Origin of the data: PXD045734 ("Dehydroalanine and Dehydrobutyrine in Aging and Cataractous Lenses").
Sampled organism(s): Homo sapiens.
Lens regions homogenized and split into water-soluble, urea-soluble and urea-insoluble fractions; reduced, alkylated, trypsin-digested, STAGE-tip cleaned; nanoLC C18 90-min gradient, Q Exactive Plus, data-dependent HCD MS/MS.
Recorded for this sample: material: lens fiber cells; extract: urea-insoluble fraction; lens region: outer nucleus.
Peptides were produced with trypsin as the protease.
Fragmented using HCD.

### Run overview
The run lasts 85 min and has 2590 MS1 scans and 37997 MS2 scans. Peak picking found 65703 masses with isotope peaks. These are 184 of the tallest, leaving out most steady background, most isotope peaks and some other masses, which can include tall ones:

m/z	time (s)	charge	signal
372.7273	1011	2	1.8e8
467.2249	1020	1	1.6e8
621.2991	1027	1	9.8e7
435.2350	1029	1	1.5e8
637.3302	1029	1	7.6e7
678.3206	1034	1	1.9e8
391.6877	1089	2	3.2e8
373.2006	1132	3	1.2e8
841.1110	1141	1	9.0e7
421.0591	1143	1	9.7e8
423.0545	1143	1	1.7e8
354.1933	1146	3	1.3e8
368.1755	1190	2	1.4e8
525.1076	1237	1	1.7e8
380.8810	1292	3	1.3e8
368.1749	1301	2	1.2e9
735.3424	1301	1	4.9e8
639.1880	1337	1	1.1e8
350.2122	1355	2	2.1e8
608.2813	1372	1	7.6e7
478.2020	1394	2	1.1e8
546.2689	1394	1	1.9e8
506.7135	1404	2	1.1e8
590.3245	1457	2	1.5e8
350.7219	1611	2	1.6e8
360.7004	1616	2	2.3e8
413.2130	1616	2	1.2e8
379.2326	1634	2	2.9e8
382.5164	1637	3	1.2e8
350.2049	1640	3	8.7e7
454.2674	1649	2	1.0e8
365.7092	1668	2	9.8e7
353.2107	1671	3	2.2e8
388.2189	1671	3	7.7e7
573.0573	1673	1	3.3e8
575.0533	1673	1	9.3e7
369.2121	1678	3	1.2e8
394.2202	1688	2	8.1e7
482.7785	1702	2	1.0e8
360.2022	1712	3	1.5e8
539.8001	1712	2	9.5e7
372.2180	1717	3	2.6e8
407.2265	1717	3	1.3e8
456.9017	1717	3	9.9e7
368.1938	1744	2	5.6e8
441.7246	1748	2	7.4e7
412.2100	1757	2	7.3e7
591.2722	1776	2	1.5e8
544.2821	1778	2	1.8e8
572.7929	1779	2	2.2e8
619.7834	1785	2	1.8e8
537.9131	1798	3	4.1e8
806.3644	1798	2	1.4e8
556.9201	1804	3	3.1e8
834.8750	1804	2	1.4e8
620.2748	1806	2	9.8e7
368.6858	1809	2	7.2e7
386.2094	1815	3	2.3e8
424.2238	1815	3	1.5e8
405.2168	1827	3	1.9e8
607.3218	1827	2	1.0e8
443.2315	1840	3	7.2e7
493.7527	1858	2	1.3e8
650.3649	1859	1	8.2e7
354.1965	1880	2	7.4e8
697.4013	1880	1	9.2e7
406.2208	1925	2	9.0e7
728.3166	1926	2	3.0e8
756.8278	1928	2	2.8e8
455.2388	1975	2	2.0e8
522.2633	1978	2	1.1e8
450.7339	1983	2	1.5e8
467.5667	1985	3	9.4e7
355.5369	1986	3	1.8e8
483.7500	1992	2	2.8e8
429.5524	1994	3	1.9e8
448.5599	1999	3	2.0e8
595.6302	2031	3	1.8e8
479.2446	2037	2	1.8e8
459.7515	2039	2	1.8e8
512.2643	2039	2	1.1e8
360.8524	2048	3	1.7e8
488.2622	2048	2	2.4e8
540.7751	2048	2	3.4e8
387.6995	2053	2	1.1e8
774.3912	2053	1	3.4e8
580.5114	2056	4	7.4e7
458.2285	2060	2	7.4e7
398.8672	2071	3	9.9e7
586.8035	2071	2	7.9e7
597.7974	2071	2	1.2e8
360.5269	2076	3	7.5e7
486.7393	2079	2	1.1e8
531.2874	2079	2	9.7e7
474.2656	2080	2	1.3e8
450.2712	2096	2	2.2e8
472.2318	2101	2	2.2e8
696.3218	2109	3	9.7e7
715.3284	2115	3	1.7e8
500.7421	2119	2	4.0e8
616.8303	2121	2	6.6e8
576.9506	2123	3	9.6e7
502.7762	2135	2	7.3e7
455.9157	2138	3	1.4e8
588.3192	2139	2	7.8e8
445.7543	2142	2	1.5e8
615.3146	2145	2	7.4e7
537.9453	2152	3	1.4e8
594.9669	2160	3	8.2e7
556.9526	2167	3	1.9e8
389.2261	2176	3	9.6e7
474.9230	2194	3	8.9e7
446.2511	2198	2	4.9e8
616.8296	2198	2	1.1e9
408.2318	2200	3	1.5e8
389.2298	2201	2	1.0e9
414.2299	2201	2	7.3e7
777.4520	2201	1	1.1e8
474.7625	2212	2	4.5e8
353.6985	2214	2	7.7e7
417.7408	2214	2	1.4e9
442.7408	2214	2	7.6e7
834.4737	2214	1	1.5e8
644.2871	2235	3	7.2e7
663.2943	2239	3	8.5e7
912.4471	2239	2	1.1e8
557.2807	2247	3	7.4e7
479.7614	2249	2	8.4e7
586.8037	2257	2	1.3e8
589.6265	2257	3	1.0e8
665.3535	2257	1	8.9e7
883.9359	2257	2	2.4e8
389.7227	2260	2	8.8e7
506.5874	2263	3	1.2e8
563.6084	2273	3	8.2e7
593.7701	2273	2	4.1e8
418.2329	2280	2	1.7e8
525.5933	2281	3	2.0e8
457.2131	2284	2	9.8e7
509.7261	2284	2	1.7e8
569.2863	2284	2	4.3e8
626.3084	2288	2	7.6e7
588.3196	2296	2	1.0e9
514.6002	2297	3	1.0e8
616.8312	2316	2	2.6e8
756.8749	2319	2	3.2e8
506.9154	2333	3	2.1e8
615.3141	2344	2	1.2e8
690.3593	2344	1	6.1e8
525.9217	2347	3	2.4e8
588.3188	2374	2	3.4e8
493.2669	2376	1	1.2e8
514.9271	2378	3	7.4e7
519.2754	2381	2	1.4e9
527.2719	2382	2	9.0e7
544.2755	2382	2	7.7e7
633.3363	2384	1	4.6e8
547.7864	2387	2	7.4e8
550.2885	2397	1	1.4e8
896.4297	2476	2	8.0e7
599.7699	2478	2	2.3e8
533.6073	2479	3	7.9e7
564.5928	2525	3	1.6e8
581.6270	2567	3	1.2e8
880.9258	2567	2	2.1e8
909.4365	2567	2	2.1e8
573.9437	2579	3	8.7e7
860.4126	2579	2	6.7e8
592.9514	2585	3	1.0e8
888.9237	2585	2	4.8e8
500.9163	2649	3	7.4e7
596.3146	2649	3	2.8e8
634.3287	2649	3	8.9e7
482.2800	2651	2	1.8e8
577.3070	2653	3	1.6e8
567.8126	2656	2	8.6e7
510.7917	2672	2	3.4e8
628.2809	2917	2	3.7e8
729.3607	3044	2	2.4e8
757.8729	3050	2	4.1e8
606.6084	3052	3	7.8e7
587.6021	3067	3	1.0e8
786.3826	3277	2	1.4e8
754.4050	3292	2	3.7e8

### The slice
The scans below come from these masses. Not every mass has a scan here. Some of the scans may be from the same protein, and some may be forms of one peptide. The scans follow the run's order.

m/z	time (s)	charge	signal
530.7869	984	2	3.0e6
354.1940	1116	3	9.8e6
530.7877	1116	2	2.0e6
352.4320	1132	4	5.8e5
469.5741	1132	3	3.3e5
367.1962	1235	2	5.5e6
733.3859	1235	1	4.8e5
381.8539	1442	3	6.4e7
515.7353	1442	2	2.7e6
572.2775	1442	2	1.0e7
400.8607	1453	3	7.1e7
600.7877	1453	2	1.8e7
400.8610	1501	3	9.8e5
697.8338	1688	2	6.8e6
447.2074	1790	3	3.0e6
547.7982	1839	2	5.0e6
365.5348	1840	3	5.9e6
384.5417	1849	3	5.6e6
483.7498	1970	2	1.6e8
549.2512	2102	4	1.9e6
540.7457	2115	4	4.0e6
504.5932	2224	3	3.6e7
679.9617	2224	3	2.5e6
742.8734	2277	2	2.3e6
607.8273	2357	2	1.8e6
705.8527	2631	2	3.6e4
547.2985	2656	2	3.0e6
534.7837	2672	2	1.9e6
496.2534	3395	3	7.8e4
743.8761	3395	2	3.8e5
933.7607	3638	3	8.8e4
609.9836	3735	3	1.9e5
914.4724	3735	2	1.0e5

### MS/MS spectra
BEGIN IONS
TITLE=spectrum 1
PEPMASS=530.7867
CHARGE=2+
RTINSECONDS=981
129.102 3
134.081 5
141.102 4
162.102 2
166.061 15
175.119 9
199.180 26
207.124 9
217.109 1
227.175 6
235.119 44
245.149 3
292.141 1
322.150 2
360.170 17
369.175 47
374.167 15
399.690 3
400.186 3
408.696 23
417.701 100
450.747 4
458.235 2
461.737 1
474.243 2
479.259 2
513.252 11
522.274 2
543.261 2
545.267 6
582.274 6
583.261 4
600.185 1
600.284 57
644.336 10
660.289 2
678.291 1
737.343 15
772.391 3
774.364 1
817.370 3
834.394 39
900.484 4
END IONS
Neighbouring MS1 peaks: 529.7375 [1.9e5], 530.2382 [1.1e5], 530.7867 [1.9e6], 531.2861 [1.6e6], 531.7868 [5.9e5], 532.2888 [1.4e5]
Peak labels: 175.12: y1; 513.25: y4; 600.28: y5; 737.34: y6; 369.18: y6(2+); 834.39: y7; 417.70: y7(2+); 474.24: y8(2+); 227.18: b2; 582.27: y5-H2O; 583.26: y5-NH3; 360.17: y6-H2O(2+); 817.37: y7-NH3; 408.70: y7-H2O(2+); 199.18: a2; 522.27: parent-NH3(2+); 207.12: PH-CO internal; 235.12: PH internal; 322.15: PHS internal
Match: LIPHSGSH[+57.0215]R
How sure: 0.70
Could also be: another sequence or form, probability 0.30

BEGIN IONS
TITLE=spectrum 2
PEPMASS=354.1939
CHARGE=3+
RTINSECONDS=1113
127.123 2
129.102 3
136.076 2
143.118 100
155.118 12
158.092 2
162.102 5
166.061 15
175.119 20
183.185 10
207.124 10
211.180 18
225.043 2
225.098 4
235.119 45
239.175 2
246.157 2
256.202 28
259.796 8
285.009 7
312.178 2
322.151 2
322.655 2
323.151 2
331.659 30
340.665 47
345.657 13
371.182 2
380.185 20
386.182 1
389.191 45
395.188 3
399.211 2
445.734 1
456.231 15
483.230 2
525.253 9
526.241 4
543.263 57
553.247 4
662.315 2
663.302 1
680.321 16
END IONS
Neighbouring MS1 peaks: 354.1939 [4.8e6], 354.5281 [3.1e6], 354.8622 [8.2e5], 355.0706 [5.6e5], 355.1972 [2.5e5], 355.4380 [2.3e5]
Peak labels: 175.12: y1; 312.18: y2; 399.21: y3; 456.23: y4; 543.26: y5; 680.32: y6; 340.67: y6(2+); 389.19: y7(2+); 259.80: y7(3+); 445.73: y8(2+); 158.09: y1-NH3; 525.25: y5-H2O; 526.24: y5-NH3; 662.32: y6-H2O; 331.66: y6-H2O(2+); 380.19: y7-H2O(2+); 143.12: a1; 256.20: a2; 207.12: PH-CO internal; 225.10: HS internal; 235.12: PH internal; 322.15: PHS internal
Match: [+57.0215]-LIPHSGSHR
How sure: 0.85
Could also be: another sequence or form, probability 0.15

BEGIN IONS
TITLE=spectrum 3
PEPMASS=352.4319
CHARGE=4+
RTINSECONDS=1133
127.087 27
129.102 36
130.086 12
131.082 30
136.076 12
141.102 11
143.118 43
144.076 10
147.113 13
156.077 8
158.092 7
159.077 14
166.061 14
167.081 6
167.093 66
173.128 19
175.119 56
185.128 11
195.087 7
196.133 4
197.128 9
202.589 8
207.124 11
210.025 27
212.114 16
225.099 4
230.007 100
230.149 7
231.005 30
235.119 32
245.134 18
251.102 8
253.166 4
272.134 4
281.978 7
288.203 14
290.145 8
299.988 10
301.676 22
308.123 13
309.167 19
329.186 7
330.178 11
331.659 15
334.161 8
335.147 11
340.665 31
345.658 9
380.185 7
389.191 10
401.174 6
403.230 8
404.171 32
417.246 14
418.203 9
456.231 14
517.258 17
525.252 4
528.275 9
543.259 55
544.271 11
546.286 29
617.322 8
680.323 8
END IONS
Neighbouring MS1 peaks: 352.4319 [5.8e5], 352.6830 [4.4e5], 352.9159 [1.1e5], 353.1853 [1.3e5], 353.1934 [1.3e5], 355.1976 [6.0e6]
Compared with scan 2, the neutral mass is about 346.14 Da heavier. Recurring here: that scan's y1, y4, y5, y6, y6(2+) and y7(2+).
Peak labels: 175.12: y1; 456.23: y4; 543.26: y5; 272.13: y5(2+); 680.32: y6; 340.67: y6(2+); 389.19: y7(2+); 404.17: b3; 202.59: b3(2+); 517.26: b4; 158.09: y1-NH3; 525.25: y5-H2O; 331.66: y6-H2O(2+); 380.19: y7-H2O(2+)
Match: SC[+57.0215]RLIPHSGSHR
How sure: 0.99

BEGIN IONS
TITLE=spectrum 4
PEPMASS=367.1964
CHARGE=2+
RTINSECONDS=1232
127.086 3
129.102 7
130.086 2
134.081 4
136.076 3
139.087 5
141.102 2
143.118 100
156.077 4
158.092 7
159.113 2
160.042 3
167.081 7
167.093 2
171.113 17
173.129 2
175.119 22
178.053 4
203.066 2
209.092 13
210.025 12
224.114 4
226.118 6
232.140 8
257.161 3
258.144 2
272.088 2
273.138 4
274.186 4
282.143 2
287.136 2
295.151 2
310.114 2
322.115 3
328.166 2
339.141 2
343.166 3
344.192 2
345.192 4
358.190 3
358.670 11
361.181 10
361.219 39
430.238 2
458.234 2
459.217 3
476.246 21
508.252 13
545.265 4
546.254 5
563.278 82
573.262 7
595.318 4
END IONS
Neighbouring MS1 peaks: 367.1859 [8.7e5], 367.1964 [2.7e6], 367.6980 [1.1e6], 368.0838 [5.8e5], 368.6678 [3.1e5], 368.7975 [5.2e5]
Peak labels: 175.12: y1; 274.19: y2; 361.22: y3; 476.25: y4; 563.28: y5; 282.14: y5(2+); 171.11: b2; 258.14: b3; 158.09: y1-NH3; 257.16: y2-NH3; 344.19: y3-NH3; 458.23: y4-H2O; 459.22: y4-NH3; 545.27: y5-H2O; 546.25: y5-NH3; 273.14: y5-H2O(2+); 143.12: a2; 358.19: parent-H2O(2+); 203.07: SD internal
Match: GLSDSVR
How sure: 0.99

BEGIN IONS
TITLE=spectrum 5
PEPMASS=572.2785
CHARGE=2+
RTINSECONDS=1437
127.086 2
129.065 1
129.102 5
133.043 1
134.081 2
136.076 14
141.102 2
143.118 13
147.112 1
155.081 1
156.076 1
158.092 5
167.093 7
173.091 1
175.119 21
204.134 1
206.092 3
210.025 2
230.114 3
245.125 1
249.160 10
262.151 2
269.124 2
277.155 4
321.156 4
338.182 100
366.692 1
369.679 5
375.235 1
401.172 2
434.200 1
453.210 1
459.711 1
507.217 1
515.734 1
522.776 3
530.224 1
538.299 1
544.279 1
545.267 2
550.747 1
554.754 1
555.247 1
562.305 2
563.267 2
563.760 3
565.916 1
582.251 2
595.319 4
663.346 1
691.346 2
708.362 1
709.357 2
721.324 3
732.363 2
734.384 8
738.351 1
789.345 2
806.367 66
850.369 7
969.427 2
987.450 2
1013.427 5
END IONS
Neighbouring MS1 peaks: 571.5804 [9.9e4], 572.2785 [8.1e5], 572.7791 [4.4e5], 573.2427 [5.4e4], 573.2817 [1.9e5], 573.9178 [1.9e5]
Peak labels: 175.12: y1; 338.18: y2; 453.21: y3; 582.25: y4; 738.35: y5; 369.68: y5(2+); 434.20: y6(2+); 515.73: y7(2+); 277.16: b2; 562.31: b4; 691.35: b5; 806.37: b6; 969.43: b7; 158.09: y1-NH3; 321.16: y2-NH3; 721.32: y5-NH3; 850.37: y6-NH3; 1013.43: y7-NH3; 507.22: y7-NH3(2+); 545.27: b4-NH3; 789.35: b6-NH3; 249.16: a2; 663.35: a5; 563.27: parent-H2O(2+); 563.76: parent-NH3(2+); 530.22: ERED internal; 136.08: immonium Y
Match: LYEREDYR
How sure: 0.99

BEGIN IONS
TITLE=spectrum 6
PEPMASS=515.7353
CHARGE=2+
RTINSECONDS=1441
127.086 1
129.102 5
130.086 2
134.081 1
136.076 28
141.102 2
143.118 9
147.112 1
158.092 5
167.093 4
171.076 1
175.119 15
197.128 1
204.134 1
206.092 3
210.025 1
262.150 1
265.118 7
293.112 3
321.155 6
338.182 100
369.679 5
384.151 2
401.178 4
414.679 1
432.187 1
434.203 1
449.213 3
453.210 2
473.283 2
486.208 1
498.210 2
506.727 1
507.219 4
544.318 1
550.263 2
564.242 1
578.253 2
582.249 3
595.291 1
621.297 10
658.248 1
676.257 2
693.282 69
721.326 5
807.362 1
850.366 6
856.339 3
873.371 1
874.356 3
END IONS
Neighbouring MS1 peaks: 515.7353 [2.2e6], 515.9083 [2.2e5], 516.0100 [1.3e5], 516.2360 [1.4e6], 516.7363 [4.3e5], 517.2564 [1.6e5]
Relative to scan 5, this peptide measures about 113.09 Da lighter. The two peak together, so the shorter may have broken off the longer in the ion source. The peaks in common include scan 5's y1, y2, y3, y4, y5(2+) and y6(2+). Shifted by that mass: that scan's b4 to 449.21 (b3 here), b5 to 578.25 (b4 here), b6 to 693.28 (b5 here), b7 to 856.34 (b6 here).
Peak labels: 175.12: y1; 338.18: y2; 453.21: y3; 582.25: y4; 369.68: y5(2+); 434.20: y6(2+); 293.11: b2; 449.21: b3; 578.25: b4; 693.28: b5; 856.34: b6; 158.09: y1-NH3; 321.16: y2-NH3; 564.24: y4-H2O; 721.33: y5-NH3; 850.37: y6-NH3; 432.19: b3-NH3; 676.26: b5-NH3; 265.12: a2; 550.26: a4; 506.73: parent-H2O(2+); 507.22: parent-NH3(2+); 401.18: RED internal; 136.08: immonium Y
Match: YEREDYR
How sure: 0.99

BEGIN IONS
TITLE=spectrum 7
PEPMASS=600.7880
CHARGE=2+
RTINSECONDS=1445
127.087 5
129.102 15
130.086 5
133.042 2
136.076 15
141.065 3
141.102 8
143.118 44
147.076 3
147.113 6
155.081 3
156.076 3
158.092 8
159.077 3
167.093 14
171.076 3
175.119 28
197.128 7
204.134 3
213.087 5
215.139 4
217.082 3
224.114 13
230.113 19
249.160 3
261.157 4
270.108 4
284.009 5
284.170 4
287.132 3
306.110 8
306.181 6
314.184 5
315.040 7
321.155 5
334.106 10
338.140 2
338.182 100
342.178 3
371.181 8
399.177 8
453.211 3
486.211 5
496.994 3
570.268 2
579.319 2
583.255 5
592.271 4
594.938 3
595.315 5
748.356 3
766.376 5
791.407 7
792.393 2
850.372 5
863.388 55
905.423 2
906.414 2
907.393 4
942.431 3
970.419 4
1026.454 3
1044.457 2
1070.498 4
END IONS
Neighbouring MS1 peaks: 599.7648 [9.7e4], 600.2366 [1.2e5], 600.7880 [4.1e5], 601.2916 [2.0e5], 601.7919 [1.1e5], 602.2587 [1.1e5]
Peak labels: -
Match: unidentified

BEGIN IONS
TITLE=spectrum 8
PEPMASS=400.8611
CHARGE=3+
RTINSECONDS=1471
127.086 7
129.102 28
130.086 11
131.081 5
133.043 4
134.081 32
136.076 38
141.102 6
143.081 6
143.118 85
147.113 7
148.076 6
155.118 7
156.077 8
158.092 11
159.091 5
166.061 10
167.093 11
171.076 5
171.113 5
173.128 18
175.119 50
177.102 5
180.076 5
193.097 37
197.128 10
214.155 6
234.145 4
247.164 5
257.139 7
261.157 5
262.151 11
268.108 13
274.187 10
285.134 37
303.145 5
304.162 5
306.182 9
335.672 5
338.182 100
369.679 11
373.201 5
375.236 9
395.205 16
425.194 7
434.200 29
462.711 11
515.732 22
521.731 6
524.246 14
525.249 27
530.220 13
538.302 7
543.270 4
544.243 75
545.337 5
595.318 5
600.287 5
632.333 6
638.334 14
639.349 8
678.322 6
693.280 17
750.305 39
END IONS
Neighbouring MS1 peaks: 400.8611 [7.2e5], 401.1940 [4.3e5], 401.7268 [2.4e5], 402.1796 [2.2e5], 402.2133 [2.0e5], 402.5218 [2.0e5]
Against scan 5, the neutral mass is about 57.02 Da heavier. Shared peaks include scan 5's y1, y2, y5(2+), y6(2+) and y7(2+).
Peak labels: 175.12: y1; 338.18: y2; 369.68: y5(2+); 434.20: y6(2+); 515.73: y7(2+); 171.11: b1; 158.09: y1-NH3; 425.19: y6-H2O(2+); 143.12: a1; 306.18: a2; 530.22: ERED internal; 136.08: immonium Y
Match: [+57.0215]-LYEREDYR
How sure: 0.75
Could also be: LYE[+57.0215]REDYR, probability 0.05; another sequence or form, probability 0.20

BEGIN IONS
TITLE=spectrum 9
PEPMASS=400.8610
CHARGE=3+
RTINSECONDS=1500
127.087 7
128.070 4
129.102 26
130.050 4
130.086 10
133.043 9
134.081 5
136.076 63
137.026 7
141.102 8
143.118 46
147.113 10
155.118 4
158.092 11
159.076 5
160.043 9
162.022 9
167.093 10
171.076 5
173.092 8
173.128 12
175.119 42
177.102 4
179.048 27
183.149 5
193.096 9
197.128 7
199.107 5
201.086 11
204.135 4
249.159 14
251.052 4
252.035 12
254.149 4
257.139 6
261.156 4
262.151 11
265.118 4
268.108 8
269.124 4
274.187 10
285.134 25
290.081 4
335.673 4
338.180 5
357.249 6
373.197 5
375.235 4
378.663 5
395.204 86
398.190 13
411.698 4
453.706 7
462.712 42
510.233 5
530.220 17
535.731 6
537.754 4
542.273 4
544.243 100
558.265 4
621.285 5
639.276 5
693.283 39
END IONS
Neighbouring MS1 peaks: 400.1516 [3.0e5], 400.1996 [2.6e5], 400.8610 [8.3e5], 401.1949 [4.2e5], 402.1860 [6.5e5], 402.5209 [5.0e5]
Peak labels: 175.12: y1; 338.18: y2; 510.23: y3; 639.28: y4; 398.19: y5(2+); 462.71: y6(2+); 544.24: y7(2+); 158.09: y1-NH3; 453.71: y6-H2O(2+); 535.73: y7-NH3(2+); 249.16: a2; 136.08: immonium Y
Match: LYERED[+57.0215]YR
How sure: 0.40
Could also be: LYERE[+57.0215]DYR, probability 0.10; another sequence or form, probability 0.50

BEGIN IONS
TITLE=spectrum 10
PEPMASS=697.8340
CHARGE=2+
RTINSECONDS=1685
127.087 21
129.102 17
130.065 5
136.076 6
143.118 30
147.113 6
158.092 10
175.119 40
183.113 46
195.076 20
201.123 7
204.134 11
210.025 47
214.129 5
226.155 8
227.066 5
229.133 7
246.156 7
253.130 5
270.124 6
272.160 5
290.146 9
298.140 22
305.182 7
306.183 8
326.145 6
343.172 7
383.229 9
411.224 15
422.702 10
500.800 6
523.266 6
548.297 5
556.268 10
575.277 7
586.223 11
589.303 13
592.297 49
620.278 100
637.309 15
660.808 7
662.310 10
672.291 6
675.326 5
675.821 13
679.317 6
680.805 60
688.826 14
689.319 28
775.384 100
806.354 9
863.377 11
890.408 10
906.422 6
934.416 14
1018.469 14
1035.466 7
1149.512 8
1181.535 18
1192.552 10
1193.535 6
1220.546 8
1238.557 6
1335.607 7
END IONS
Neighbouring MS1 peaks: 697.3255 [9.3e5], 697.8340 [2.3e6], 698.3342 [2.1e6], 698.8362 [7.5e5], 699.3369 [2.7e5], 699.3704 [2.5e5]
Peak labels: 175.12: y1; 246.16: y2; 589.30: y6; 775.38: y7; 890.41: y8; 1018.47: y9; 1181.54: y10; 214.13: b1; 620.28: b4; 806.35: b5; 863.38: b6; 934.42: b7; 1035.47: b8; 1149.51: b9; 1220.55: b10; 158.09: y1-NH3; 229.13: y2-NH3; 343.17: y3-NH3; 906.42: a7; 1192.55: a10; 688.83: parent-H2O(2+); 689.32: parent-NH3(2+); 136.08: immonium Y
Match: [+57.0215]-RYQDWGATNAR
How sure: 0.80
Could also be: another sequence or form, probability 0.20

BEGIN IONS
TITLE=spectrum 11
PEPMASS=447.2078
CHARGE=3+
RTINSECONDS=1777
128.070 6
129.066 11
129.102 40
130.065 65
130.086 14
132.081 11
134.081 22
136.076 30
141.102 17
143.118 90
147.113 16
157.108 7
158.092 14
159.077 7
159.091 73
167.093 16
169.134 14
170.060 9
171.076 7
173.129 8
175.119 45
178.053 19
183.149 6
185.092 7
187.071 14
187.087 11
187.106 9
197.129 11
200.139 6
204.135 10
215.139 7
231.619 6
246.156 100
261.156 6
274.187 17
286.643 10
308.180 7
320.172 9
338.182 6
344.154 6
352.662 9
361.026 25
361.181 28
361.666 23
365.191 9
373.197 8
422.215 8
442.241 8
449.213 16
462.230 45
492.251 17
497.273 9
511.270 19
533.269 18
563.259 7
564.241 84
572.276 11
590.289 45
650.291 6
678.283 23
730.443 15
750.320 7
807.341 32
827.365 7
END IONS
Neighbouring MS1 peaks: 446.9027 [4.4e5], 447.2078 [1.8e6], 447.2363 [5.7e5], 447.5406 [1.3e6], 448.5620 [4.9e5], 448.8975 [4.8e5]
Peak labels: 175.12: y1; 246.16: y2; 361.18: y3; 462.23: y4; 231.62: y4(2+); 533.27: y5; 590.29: y6; 320.17: b2; 449.21: b3; 564.24: b4; 750.32: b5; 807.34: b6; 157.11: y1-H2O; 158.09: y1-NH3; 344.15: y3-NH3; 572.28: y6-H2O; 286.64: y6-H2O(2+); 129.07: GA internal; 159.08: N[+0.9840]A-CO internal; 187.07: N[+0.9840]A internal; 136.08: immonium Y; 159.09: immonium W
Match: RYQ[+0.9840]DWGATN[+0.9840]AR
How sure: 0.99

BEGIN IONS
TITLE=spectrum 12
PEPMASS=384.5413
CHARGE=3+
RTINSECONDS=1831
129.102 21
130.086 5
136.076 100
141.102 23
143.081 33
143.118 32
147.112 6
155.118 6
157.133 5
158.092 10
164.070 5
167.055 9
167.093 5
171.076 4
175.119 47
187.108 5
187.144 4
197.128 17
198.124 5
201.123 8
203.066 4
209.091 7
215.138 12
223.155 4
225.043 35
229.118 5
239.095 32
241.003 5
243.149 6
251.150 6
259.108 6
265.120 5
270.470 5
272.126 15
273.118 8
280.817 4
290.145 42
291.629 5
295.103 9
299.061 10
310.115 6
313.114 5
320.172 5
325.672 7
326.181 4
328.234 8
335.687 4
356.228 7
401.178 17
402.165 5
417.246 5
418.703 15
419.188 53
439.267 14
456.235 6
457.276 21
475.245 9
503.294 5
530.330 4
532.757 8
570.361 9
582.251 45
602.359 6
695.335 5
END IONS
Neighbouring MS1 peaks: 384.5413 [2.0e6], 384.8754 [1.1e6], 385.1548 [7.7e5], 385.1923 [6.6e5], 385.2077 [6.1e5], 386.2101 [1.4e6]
Peak labels: 175.12: y1; 290.15: y2; 419.19: y3; 582.25: y4; 291.63: y4(2+); 695.34: y5; 356.23: b3; 457.28: b4; 570.36: b5; 158.09: y1-NH3; 273.12: y2-NH3; 401.18: y3-H2O; 402.17: y3-NH3; 439.27: b4-H2O; 328.23: a3; 187.14: IT-CO internal; 197.13: IT-H2O internal; 215.14: IT internal; 136.08: immonium Y
Match: [+57.0215]-GKITLYEDR
How sure: 0.65
Could also be: GK[+57.0215]ITLYEDR, probability 0.05; another sequence or form, probability 0.30

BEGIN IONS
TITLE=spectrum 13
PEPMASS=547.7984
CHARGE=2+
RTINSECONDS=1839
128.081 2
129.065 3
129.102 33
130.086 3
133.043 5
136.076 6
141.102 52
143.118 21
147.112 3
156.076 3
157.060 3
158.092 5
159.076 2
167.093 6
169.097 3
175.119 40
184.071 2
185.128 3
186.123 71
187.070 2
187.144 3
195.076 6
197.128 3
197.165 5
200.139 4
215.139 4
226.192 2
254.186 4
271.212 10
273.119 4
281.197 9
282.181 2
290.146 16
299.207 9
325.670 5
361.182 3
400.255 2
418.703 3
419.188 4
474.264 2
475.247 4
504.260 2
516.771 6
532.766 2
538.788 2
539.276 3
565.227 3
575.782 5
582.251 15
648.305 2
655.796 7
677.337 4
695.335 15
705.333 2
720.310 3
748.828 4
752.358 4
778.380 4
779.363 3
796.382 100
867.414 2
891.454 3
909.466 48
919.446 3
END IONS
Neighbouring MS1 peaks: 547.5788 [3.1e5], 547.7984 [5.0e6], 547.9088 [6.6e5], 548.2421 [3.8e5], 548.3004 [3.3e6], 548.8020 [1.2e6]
Peak labels: 175.12: y1; 290.15: y2; 419.19: y3; 582.25: y4; 695.34: y5; 796.38: y6; 909.47: y7; 186.12: b2; 299.21: b3; 400.26: b4; 158.09: y1-NH3; 273.12: y2-NH3; 565.23: y4-NH3; 779.36: y6-NH3; 891.45: y7-H2O; 169.10: b2-NH3; 281.20: b3-H2O; 282.18: b3-NH3; 271.21: a3; 538.79: parent-H2O(2+); 187.14: IT-CO internal; 197.13: IT-H2O internal; 215.14: IT internal; 136.08: immonium Y
Match: GKITLYEDR
How sure: 0.99

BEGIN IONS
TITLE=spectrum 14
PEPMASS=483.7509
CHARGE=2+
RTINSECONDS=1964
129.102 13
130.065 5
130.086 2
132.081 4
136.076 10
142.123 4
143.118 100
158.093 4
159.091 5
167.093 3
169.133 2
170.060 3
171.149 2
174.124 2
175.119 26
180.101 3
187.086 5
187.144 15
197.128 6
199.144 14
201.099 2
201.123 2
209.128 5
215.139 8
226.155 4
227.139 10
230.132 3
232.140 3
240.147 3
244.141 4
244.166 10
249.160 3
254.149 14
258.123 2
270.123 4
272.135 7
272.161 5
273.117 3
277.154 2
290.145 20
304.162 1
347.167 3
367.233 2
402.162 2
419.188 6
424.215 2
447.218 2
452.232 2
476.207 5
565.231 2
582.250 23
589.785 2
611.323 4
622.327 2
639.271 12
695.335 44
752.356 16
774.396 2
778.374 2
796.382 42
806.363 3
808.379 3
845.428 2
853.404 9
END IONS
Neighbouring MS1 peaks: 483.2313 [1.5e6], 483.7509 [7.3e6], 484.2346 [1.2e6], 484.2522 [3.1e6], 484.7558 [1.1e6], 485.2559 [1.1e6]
Against scan 13, the neutral mass is about 128.10 Da lighter. Recurring here: scan 13's y1, y2, y3, y4, y5 and y6. Shifted by that mass: scan 13's b4 to 272.16 (b2 here).
Peak labels: 175.12: y1; 290.15: y2; 419.19: y3; 582.25: y4; 695.34: y5; 796.38: y6; 272.16: b2; 158.09: y1-NH3; 272.14: y2-H2O; 273.12: y2-NH3; 402.16: y3-NH3; 778.37: y6-H2O; 254.15: b2-H2O; 367.23: b3-H2O; 143.12: a1; 244.17: a2; 187.14: TL-CO internal; 197.13: TL-H2O internal; 215.14: TL internal; 249.16: LY-CO internal; 277.15: LY internal; 136.08: immonium Y
Match: [+57.0215]-ITLYEDR
How sure: 0.75
Could also be: another sequence or form, probability 0.25

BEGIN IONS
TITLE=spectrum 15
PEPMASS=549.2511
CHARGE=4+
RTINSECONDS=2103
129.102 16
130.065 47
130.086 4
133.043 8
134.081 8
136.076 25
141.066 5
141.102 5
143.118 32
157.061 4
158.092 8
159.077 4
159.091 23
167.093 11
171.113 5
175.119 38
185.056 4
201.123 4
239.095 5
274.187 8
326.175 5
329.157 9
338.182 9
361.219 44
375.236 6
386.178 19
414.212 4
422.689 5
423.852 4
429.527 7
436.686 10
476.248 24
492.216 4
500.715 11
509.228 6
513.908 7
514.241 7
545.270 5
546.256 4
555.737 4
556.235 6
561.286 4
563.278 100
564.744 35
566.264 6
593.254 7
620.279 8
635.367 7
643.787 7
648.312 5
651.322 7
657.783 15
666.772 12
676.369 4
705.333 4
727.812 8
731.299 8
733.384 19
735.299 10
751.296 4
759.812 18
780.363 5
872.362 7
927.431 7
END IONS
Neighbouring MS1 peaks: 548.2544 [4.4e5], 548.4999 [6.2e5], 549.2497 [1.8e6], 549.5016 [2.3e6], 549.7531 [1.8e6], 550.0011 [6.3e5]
Relative to scan 4, this peptide measures about 1460.60 Da heavier. Shared peaks include scan 4's y1, y2, y3, y4 and y5.
Peak labels: 175.12: y1; 274.19: y2; 361.22: y3; 476.25: y4; 563.28: y5; 676.37: y6; 733.38: y7; 386.18: b3; 620.28: b5; 735.30: b6; 872.36: b7; 436.69: b7(2+); 500.72: b8(2+); 564.74: b9(2+); 657.78: b10(2+); 731.30: b11(2+); 759.81: b12(2+); 158.09: y1-NH3; 545.27: y5-H2O; 546.26: y5-NH3; 555.74: b9-H2O(2+); 556.24: b9-NH3(2+); 751.30: b12-NH3(2+); 143.12: GL-CO internal; 171.11: GL internal; 201.12: LS internal; 136.08: immonium Y; 159.09: immonium W
Match: [+57.0215]-RGDYADHQQWM[+15.9949]GLSDSVR
How sure: 0.55
Could also be: RGD[+57.0215]YADHQQWM[+15.9949]GLSDSVR, probability 0.05; another sequence or form, probability 0.40

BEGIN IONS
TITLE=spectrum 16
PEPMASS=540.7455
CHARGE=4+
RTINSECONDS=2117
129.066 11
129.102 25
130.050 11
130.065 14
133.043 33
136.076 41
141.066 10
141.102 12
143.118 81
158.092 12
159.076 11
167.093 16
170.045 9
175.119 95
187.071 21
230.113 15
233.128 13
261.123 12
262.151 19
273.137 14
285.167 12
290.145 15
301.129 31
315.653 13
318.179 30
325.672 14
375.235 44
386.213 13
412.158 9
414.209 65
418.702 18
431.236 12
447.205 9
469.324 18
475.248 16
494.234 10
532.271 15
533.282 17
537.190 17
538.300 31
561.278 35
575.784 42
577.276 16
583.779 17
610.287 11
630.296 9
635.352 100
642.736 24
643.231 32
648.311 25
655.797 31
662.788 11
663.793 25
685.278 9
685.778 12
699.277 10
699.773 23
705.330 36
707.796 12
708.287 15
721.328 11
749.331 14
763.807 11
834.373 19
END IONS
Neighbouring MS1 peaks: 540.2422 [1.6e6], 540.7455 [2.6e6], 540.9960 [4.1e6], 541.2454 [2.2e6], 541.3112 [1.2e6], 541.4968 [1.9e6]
Peak labels: 175.12: y1; 262.15: y2; 375.24: y3; 538.30: y4; 635.35: y5; 318.18: y5(2+); 301.13: b2; 537.19: b8(2+); 642.74: b10(2+); 699.28: b11(2+); 158.09: y1-NH3; 412.16: b3-H2O; 273.14: a2; 133.04: immonium C(cam); 136.08: immonium Y; 643.23: b10(2+) iso1
Match: HYEC[+57.0215]SSDH[+57.0215]PNLQPYLSR
How sure: 0.50
Could also be: HYEC[+57.0215]SSD[+57.0215]HPNLQPYLSR, probability 0.10; [+57.0215]-HYEC[+57.0215]SSDHPNLQPYLSR, probability 0.05; another sequence or form, probability 0.35

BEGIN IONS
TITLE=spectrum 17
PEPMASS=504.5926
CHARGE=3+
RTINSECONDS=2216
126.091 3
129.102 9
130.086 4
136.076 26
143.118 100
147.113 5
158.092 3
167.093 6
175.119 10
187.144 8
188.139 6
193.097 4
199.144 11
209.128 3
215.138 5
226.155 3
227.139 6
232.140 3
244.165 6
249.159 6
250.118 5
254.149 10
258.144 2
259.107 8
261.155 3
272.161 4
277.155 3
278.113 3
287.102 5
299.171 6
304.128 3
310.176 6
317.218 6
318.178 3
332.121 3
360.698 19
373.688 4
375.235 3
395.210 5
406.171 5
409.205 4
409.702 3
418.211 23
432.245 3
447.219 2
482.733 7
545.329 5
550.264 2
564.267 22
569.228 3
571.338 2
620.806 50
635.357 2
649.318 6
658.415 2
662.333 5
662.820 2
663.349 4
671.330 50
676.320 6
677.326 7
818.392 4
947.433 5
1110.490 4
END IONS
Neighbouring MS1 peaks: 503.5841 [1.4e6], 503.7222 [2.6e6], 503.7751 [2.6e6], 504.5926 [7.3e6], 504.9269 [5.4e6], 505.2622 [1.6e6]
Peak labels: -
Match: unknown

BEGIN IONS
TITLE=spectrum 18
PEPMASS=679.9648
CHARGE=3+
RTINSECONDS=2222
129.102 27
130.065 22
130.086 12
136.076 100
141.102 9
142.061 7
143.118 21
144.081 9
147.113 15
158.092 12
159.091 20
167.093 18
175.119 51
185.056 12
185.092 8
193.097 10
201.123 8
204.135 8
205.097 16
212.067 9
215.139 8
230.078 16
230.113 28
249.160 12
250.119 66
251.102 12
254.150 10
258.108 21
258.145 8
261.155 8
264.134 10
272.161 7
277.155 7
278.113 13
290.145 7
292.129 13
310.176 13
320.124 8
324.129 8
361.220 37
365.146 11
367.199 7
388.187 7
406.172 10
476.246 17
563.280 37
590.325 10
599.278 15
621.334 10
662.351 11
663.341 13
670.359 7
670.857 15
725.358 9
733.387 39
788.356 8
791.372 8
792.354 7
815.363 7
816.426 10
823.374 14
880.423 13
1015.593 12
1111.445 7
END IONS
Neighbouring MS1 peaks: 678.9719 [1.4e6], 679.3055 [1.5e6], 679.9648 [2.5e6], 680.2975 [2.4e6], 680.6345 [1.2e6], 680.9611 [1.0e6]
Compared with scan 4, this peptide measures about 1304.49 Da heavier. Shared peaks include that scan's y1, y3, y4 and y5.
Peak labels: 175.12: y1; 361.22: y3; 476.25: y4; 563.28: y5; 733.39: y7; 367.20: y7(2+); 880.42: y8; 823.37: y14(2+); 230.08: b2; 158.09: y1-NH3; 230.11: y4-NH3(2+); 816.43: y8-CH4SO; 791.37: y14-CH4SO(2+); 212.07: b2-H2O; 365.15: a3; 201.12: LS internal; 258.15: GLS internal; 324.13: ADH internal; 136.08: immonium Y; 159.09: immonium W
Match: [+57.0215]-GDYADHQQWM[+15.9949]GLSDSVR
How sure: 0.70
Could also be: another sequence or form, probability 0.30

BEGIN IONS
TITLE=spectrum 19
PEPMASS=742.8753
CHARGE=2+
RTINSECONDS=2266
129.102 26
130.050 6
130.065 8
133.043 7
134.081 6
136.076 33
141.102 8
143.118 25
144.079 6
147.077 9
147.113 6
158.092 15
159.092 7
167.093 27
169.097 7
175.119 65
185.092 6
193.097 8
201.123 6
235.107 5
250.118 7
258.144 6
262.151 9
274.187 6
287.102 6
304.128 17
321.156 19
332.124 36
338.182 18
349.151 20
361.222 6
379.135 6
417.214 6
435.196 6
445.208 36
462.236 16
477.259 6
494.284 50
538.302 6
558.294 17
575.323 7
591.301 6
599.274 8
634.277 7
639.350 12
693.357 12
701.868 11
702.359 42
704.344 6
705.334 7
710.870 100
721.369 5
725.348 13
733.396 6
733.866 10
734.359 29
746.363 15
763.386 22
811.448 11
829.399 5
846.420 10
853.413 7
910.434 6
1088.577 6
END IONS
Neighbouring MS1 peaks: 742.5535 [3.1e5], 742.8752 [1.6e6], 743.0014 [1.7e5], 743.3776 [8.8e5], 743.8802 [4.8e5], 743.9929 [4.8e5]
Peak labels: 175.12: y1; 494.28: y3; 763.39: y6; 349.15: b2; 462.24: b3; 575.32: b4; 477.26: y3-NH3; 591.30: y4-H2O; 746.36: y6-NH3; 846.42: y7-CH4SO; 332.12: b2-NH3; 445.21: b3-NH3; 558.29: b4-NH3; 704.34: b5-H2O; 705.33: b5-NH3; 158.09: a1; 321.16: a2; 710.87: parent-CH4SO(2+); 733.87: parent-H2O(2+); 734.36: parent-NH3(2+); 435.20: DYR internal; 136.08: immonium Y
Match: [+57.0215]-QYLLM[+15.9949]PGDYRR
How sure: 0.55
Could also be: another sequence or form, probability 0.45

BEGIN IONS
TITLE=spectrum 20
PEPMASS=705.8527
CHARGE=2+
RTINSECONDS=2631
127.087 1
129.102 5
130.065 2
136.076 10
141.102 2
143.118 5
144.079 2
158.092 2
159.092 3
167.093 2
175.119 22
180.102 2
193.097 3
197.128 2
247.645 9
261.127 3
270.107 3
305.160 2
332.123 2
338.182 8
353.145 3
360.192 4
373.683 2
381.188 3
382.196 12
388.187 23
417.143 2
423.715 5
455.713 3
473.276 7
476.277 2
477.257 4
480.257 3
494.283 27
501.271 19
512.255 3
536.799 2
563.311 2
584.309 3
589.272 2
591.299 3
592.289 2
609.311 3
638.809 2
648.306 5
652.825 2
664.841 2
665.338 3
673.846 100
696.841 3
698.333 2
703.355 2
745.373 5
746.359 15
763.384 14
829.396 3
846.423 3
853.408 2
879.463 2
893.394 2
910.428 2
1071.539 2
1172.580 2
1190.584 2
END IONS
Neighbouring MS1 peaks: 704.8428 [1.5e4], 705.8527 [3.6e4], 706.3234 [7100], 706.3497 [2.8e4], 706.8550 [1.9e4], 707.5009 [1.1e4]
Peak labels: 175.12: y1; 494.28: y3; 609.31: y4; 763.38: y6; 382.20: y6(2+); 910.43: y7; 455.71: y7(2+); 512.26: y8(2+); 388.19: b3; 501.27: b4; 648.31: b5; 158.09: y1-NH3; 477.26: y3-NH3; 591.30: y4-H2O; 592.29: y4-NH3; 746.36: y6-NH3; 373.68: y6-NH3(2+); 846.42: y7-CH4SO; 893.39: y7-NH3; 423.72: y7-CH4SO(2+); 480.26: y8-CH4SO(2+); 584.31: b5-CH4SO; 853.41: b8-CH4SO; 1172.58: b10-CH4SO; 360.19: a3; 473.28: a4; 673.85: parent-CH4SO(2+); 696.84: parent-H2O(2+); 261.13: LM[+15.9949] internal; 270.11: PGD internal; 417.14: M[+15.9949]PGD internal; 589.27: PGDYR internal; 136.08: immonium Y
Match: [-17.0265]-QYLLM[+15.9949]PGDYRR
How sure: 0.98

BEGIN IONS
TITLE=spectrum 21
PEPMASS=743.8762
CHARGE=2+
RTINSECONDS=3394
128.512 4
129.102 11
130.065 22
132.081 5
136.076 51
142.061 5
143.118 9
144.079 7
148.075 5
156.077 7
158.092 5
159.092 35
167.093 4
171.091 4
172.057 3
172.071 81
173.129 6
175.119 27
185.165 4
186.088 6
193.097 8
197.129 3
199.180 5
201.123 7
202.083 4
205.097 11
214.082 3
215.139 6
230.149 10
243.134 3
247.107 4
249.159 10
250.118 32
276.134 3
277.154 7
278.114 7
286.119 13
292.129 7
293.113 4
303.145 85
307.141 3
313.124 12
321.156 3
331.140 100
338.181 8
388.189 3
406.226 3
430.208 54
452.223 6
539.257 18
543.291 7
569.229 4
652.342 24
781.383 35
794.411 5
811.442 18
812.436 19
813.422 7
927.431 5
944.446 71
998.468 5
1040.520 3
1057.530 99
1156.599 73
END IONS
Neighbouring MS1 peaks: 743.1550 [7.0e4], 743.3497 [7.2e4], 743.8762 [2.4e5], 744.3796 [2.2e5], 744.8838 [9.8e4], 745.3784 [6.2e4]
Peak labels: 175.12: y1; 338.18: y2; 452.22: y3; 539.26: y4; 652.34: y5; 781.38: y6; 944.45: y7; 1057.53: y8; 1156.60: y9; 331.14: b3; 430.21: b4; 543.29: b5; 158.09: y1-NH3; 321.16: y2-NH3; 303.15: a3; 173.13: LS-CO internal; 201.12: LS internal; 202.08: SN internal; 215.14: EL-CO internal; 243.13: EL internal; 249.16: LY-CO internal; 250.12: NY-CO internal; 277.15: LY internal; 278.11: NY internal; 293.11: YE internal; 136.08: immonium Y; 159.09: immonium W
Match: GSWVLYELSNYR
How sure: 0.99

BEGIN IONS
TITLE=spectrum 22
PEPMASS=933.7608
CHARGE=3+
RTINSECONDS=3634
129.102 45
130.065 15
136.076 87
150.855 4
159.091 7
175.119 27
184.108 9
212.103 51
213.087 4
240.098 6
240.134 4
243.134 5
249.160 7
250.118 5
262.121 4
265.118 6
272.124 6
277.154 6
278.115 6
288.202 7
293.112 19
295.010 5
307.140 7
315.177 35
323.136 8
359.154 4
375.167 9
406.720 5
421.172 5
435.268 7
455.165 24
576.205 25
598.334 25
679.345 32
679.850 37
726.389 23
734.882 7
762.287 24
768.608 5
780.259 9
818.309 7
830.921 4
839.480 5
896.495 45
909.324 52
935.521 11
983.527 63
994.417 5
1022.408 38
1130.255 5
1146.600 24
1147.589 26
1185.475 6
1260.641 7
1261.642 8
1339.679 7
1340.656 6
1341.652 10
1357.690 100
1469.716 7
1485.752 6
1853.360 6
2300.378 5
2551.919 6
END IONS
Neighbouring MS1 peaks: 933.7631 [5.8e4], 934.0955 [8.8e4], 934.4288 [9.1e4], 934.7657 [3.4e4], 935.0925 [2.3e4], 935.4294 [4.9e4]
Peak labels: 175.12: y1; 288.20: y2; 435.27: y3; 598.33: y4; 726.39: y5; 839.48: y6; 896.50: y7; 983.53: y8; 1146.60: y9; 1260.64: y10; 1357.69: y11; 679.35: y11(2+); 1485.75: y12; 272.12: b2; 359.15: b3; 576.21: b5; 762.29: b6; 909.32: b7; 1022.41: b8; 1185.48: b9; 1339.68: y11-H2O; 1340.66: y11-NH3; 129.10: a1; 994.42: a8; 184.11: PN-CO internal; 212.10: PN internal; 249.16: LY-CO internal; 250.12: NY-CO internal; 265.12: YE-CO internal; 277.15: LY internal; 278.12: NY internal; 293.11: YE internal; 375.17: PNY internal; 421.17: YEQ internal; 136.08: immonium Y; 159.09: immonium W; 679.85: y11(2+) iso1; 1261.64: y10 iso1; 1341.65: y11-NH3 iso1
Match: [+57.0215]-VDSGC[+57.0215]WM[+15.9949]LYEQPNYSGLQYFLR
How sure: 0.70
Could also be: another sequence or form, probability 0.30

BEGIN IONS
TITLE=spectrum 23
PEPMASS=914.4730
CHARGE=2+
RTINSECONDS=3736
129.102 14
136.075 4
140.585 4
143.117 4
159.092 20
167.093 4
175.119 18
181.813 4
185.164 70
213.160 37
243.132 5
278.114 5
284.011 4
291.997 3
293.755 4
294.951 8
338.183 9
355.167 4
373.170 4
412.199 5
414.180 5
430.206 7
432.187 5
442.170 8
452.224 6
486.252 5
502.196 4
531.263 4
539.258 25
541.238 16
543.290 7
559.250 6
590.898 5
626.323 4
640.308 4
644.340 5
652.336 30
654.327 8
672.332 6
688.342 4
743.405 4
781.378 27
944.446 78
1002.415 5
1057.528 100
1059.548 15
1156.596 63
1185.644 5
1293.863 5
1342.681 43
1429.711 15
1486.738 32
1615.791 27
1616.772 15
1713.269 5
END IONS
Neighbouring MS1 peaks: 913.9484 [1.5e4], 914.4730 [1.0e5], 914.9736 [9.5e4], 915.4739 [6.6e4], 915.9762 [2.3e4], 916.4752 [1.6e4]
Against scan 21, the neutral mass is about 341.19 Da heavier. The peaks in common include scan 21's y2, y3, y4, y5, y6, y7, y8 and y9. Moved by the same mass: that scan's b3 to 672.33 (b6 here).
Peak labels: 175.12: y1; 338.18: y2; 452.22: y3; 539.26: y4; 652.34: y5; 781.38: y6; 944.45: y7; 1057.53: y8; 1156.60: y9; 1342.68: y10; 1429.71: y11; 1486.74: y12; 1615.79: y13; 213.16: b2; 486.25: b5; 672.33: b6; 654.33: b6-H2O; 185.16: a2; 644.34: a6; 243.13: LE internal; 278.11: NY internal; 430.21: GSWV internal; 136.08: immonium Y; 159.09: immonium W
Match: VLEGSWVLYELSNYR
How sure: 0.99

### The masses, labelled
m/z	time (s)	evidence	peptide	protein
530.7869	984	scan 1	LIPHSGSH[+57.0215]R (uncertain)	CRYGD, if the peptide is right
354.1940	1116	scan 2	[+57.0215]-LIPHSGSHR	CRYGD
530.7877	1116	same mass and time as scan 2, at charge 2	[+57.0215]-LIPHSGSHR	CRYGD
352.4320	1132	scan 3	SC[+57.0215]RLIPHSGSHR	CRYGD
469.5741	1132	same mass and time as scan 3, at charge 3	SC[+57.0215]RLIPHSGSHR	CRYGD
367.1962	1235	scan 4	GLSDSVR	CRYGD
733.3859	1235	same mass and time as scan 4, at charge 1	GLSDSVR	CRYGD
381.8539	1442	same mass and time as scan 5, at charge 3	LYEREDYR	CRYGD
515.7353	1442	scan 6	YEREDYR	CRYGD
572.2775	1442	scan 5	LYEREDYR	CRYGD
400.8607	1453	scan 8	[+57.0215]-LYEREDYR (uncertain)	CRYGD, if the peptide is right
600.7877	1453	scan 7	unlabelled	-
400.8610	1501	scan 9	LYERED[+57.0215]YR (only a guess)	CRYGD, if the peptide is right
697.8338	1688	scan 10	[+57.0215]-RYQDWGATNAR (uncertain)	CRYGD, if the peptide is right
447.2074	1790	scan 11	RYQ[+0.9840]DWGATN[+0.9840]AR	CRYGD
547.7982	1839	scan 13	GKITLYEDR	CRYGD
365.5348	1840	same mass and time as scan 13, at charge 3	GKITLYEDR	CRYGD
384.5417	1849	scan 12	[+57.0215]-GKITLYEDR (uncertain)	CRYGD, if the peptide is right
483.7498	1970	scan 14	[+57.0215]-ITLYEDR (uncertain)	CRYGD (or a close relative), if the peptide is right
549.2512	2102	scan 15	[+57.0215]-RGDYADHQQWM[+15.9949]GLSDSVR (uncertain)	CRYGD, if the peptide is right
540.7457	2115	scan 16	HYEC[+57.0215]SSDH[+57.0215]PNLQPYLSR (uncertain)	CRYGD, if the peptide is right
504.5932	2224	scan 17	unlabelled	-
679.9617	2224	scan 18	[+57.0215]-GDYADHQQWM[+15.9949]GLSDSVR (uncertain)	CRYGD, if the peptide is right
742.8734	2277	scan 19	[+57.0215]-QYLLM[+15.9949]PGDYRR (uncertain)	CRYGD, if the peptide is right
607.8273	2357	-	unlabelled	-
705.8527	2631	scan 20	[-17.0265]-QYLLM[+15.9949]PGDYRR	CRYGD
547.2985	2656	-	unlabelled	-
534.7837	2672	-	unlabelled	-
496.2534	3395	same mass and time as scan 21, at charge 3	GSWVLYELSNYR	CRYGD
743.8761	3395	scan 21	GSWVLYELSNYR	CRYGD
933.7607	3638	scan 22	[+57.0215]-VDSGC[+57.0215]WM[+15.9949]LYEQPNYSGLQYFLR (uncertain)	CRYGD, if the peptide is right
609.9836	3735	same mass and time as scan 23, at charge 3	VLEGSWVLYELSNYR	CRYGD
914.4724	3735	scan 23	VLEGSWVLYELSNYR	CRYGD

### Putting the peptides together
- Scans 2, 3, 4, 5, 6, 11, 13, 20, 21 and 23: 10 peptides of Gamma-crystallin D (CRYGD, P07320). These scans cover residues 2-10, 71-89, 92-99, 126-140 and 143-163 of its 174 residues. Scans 1, 8, 9, 10, 12, 14, 15, 16, 18, 19 and 22 may belong here too.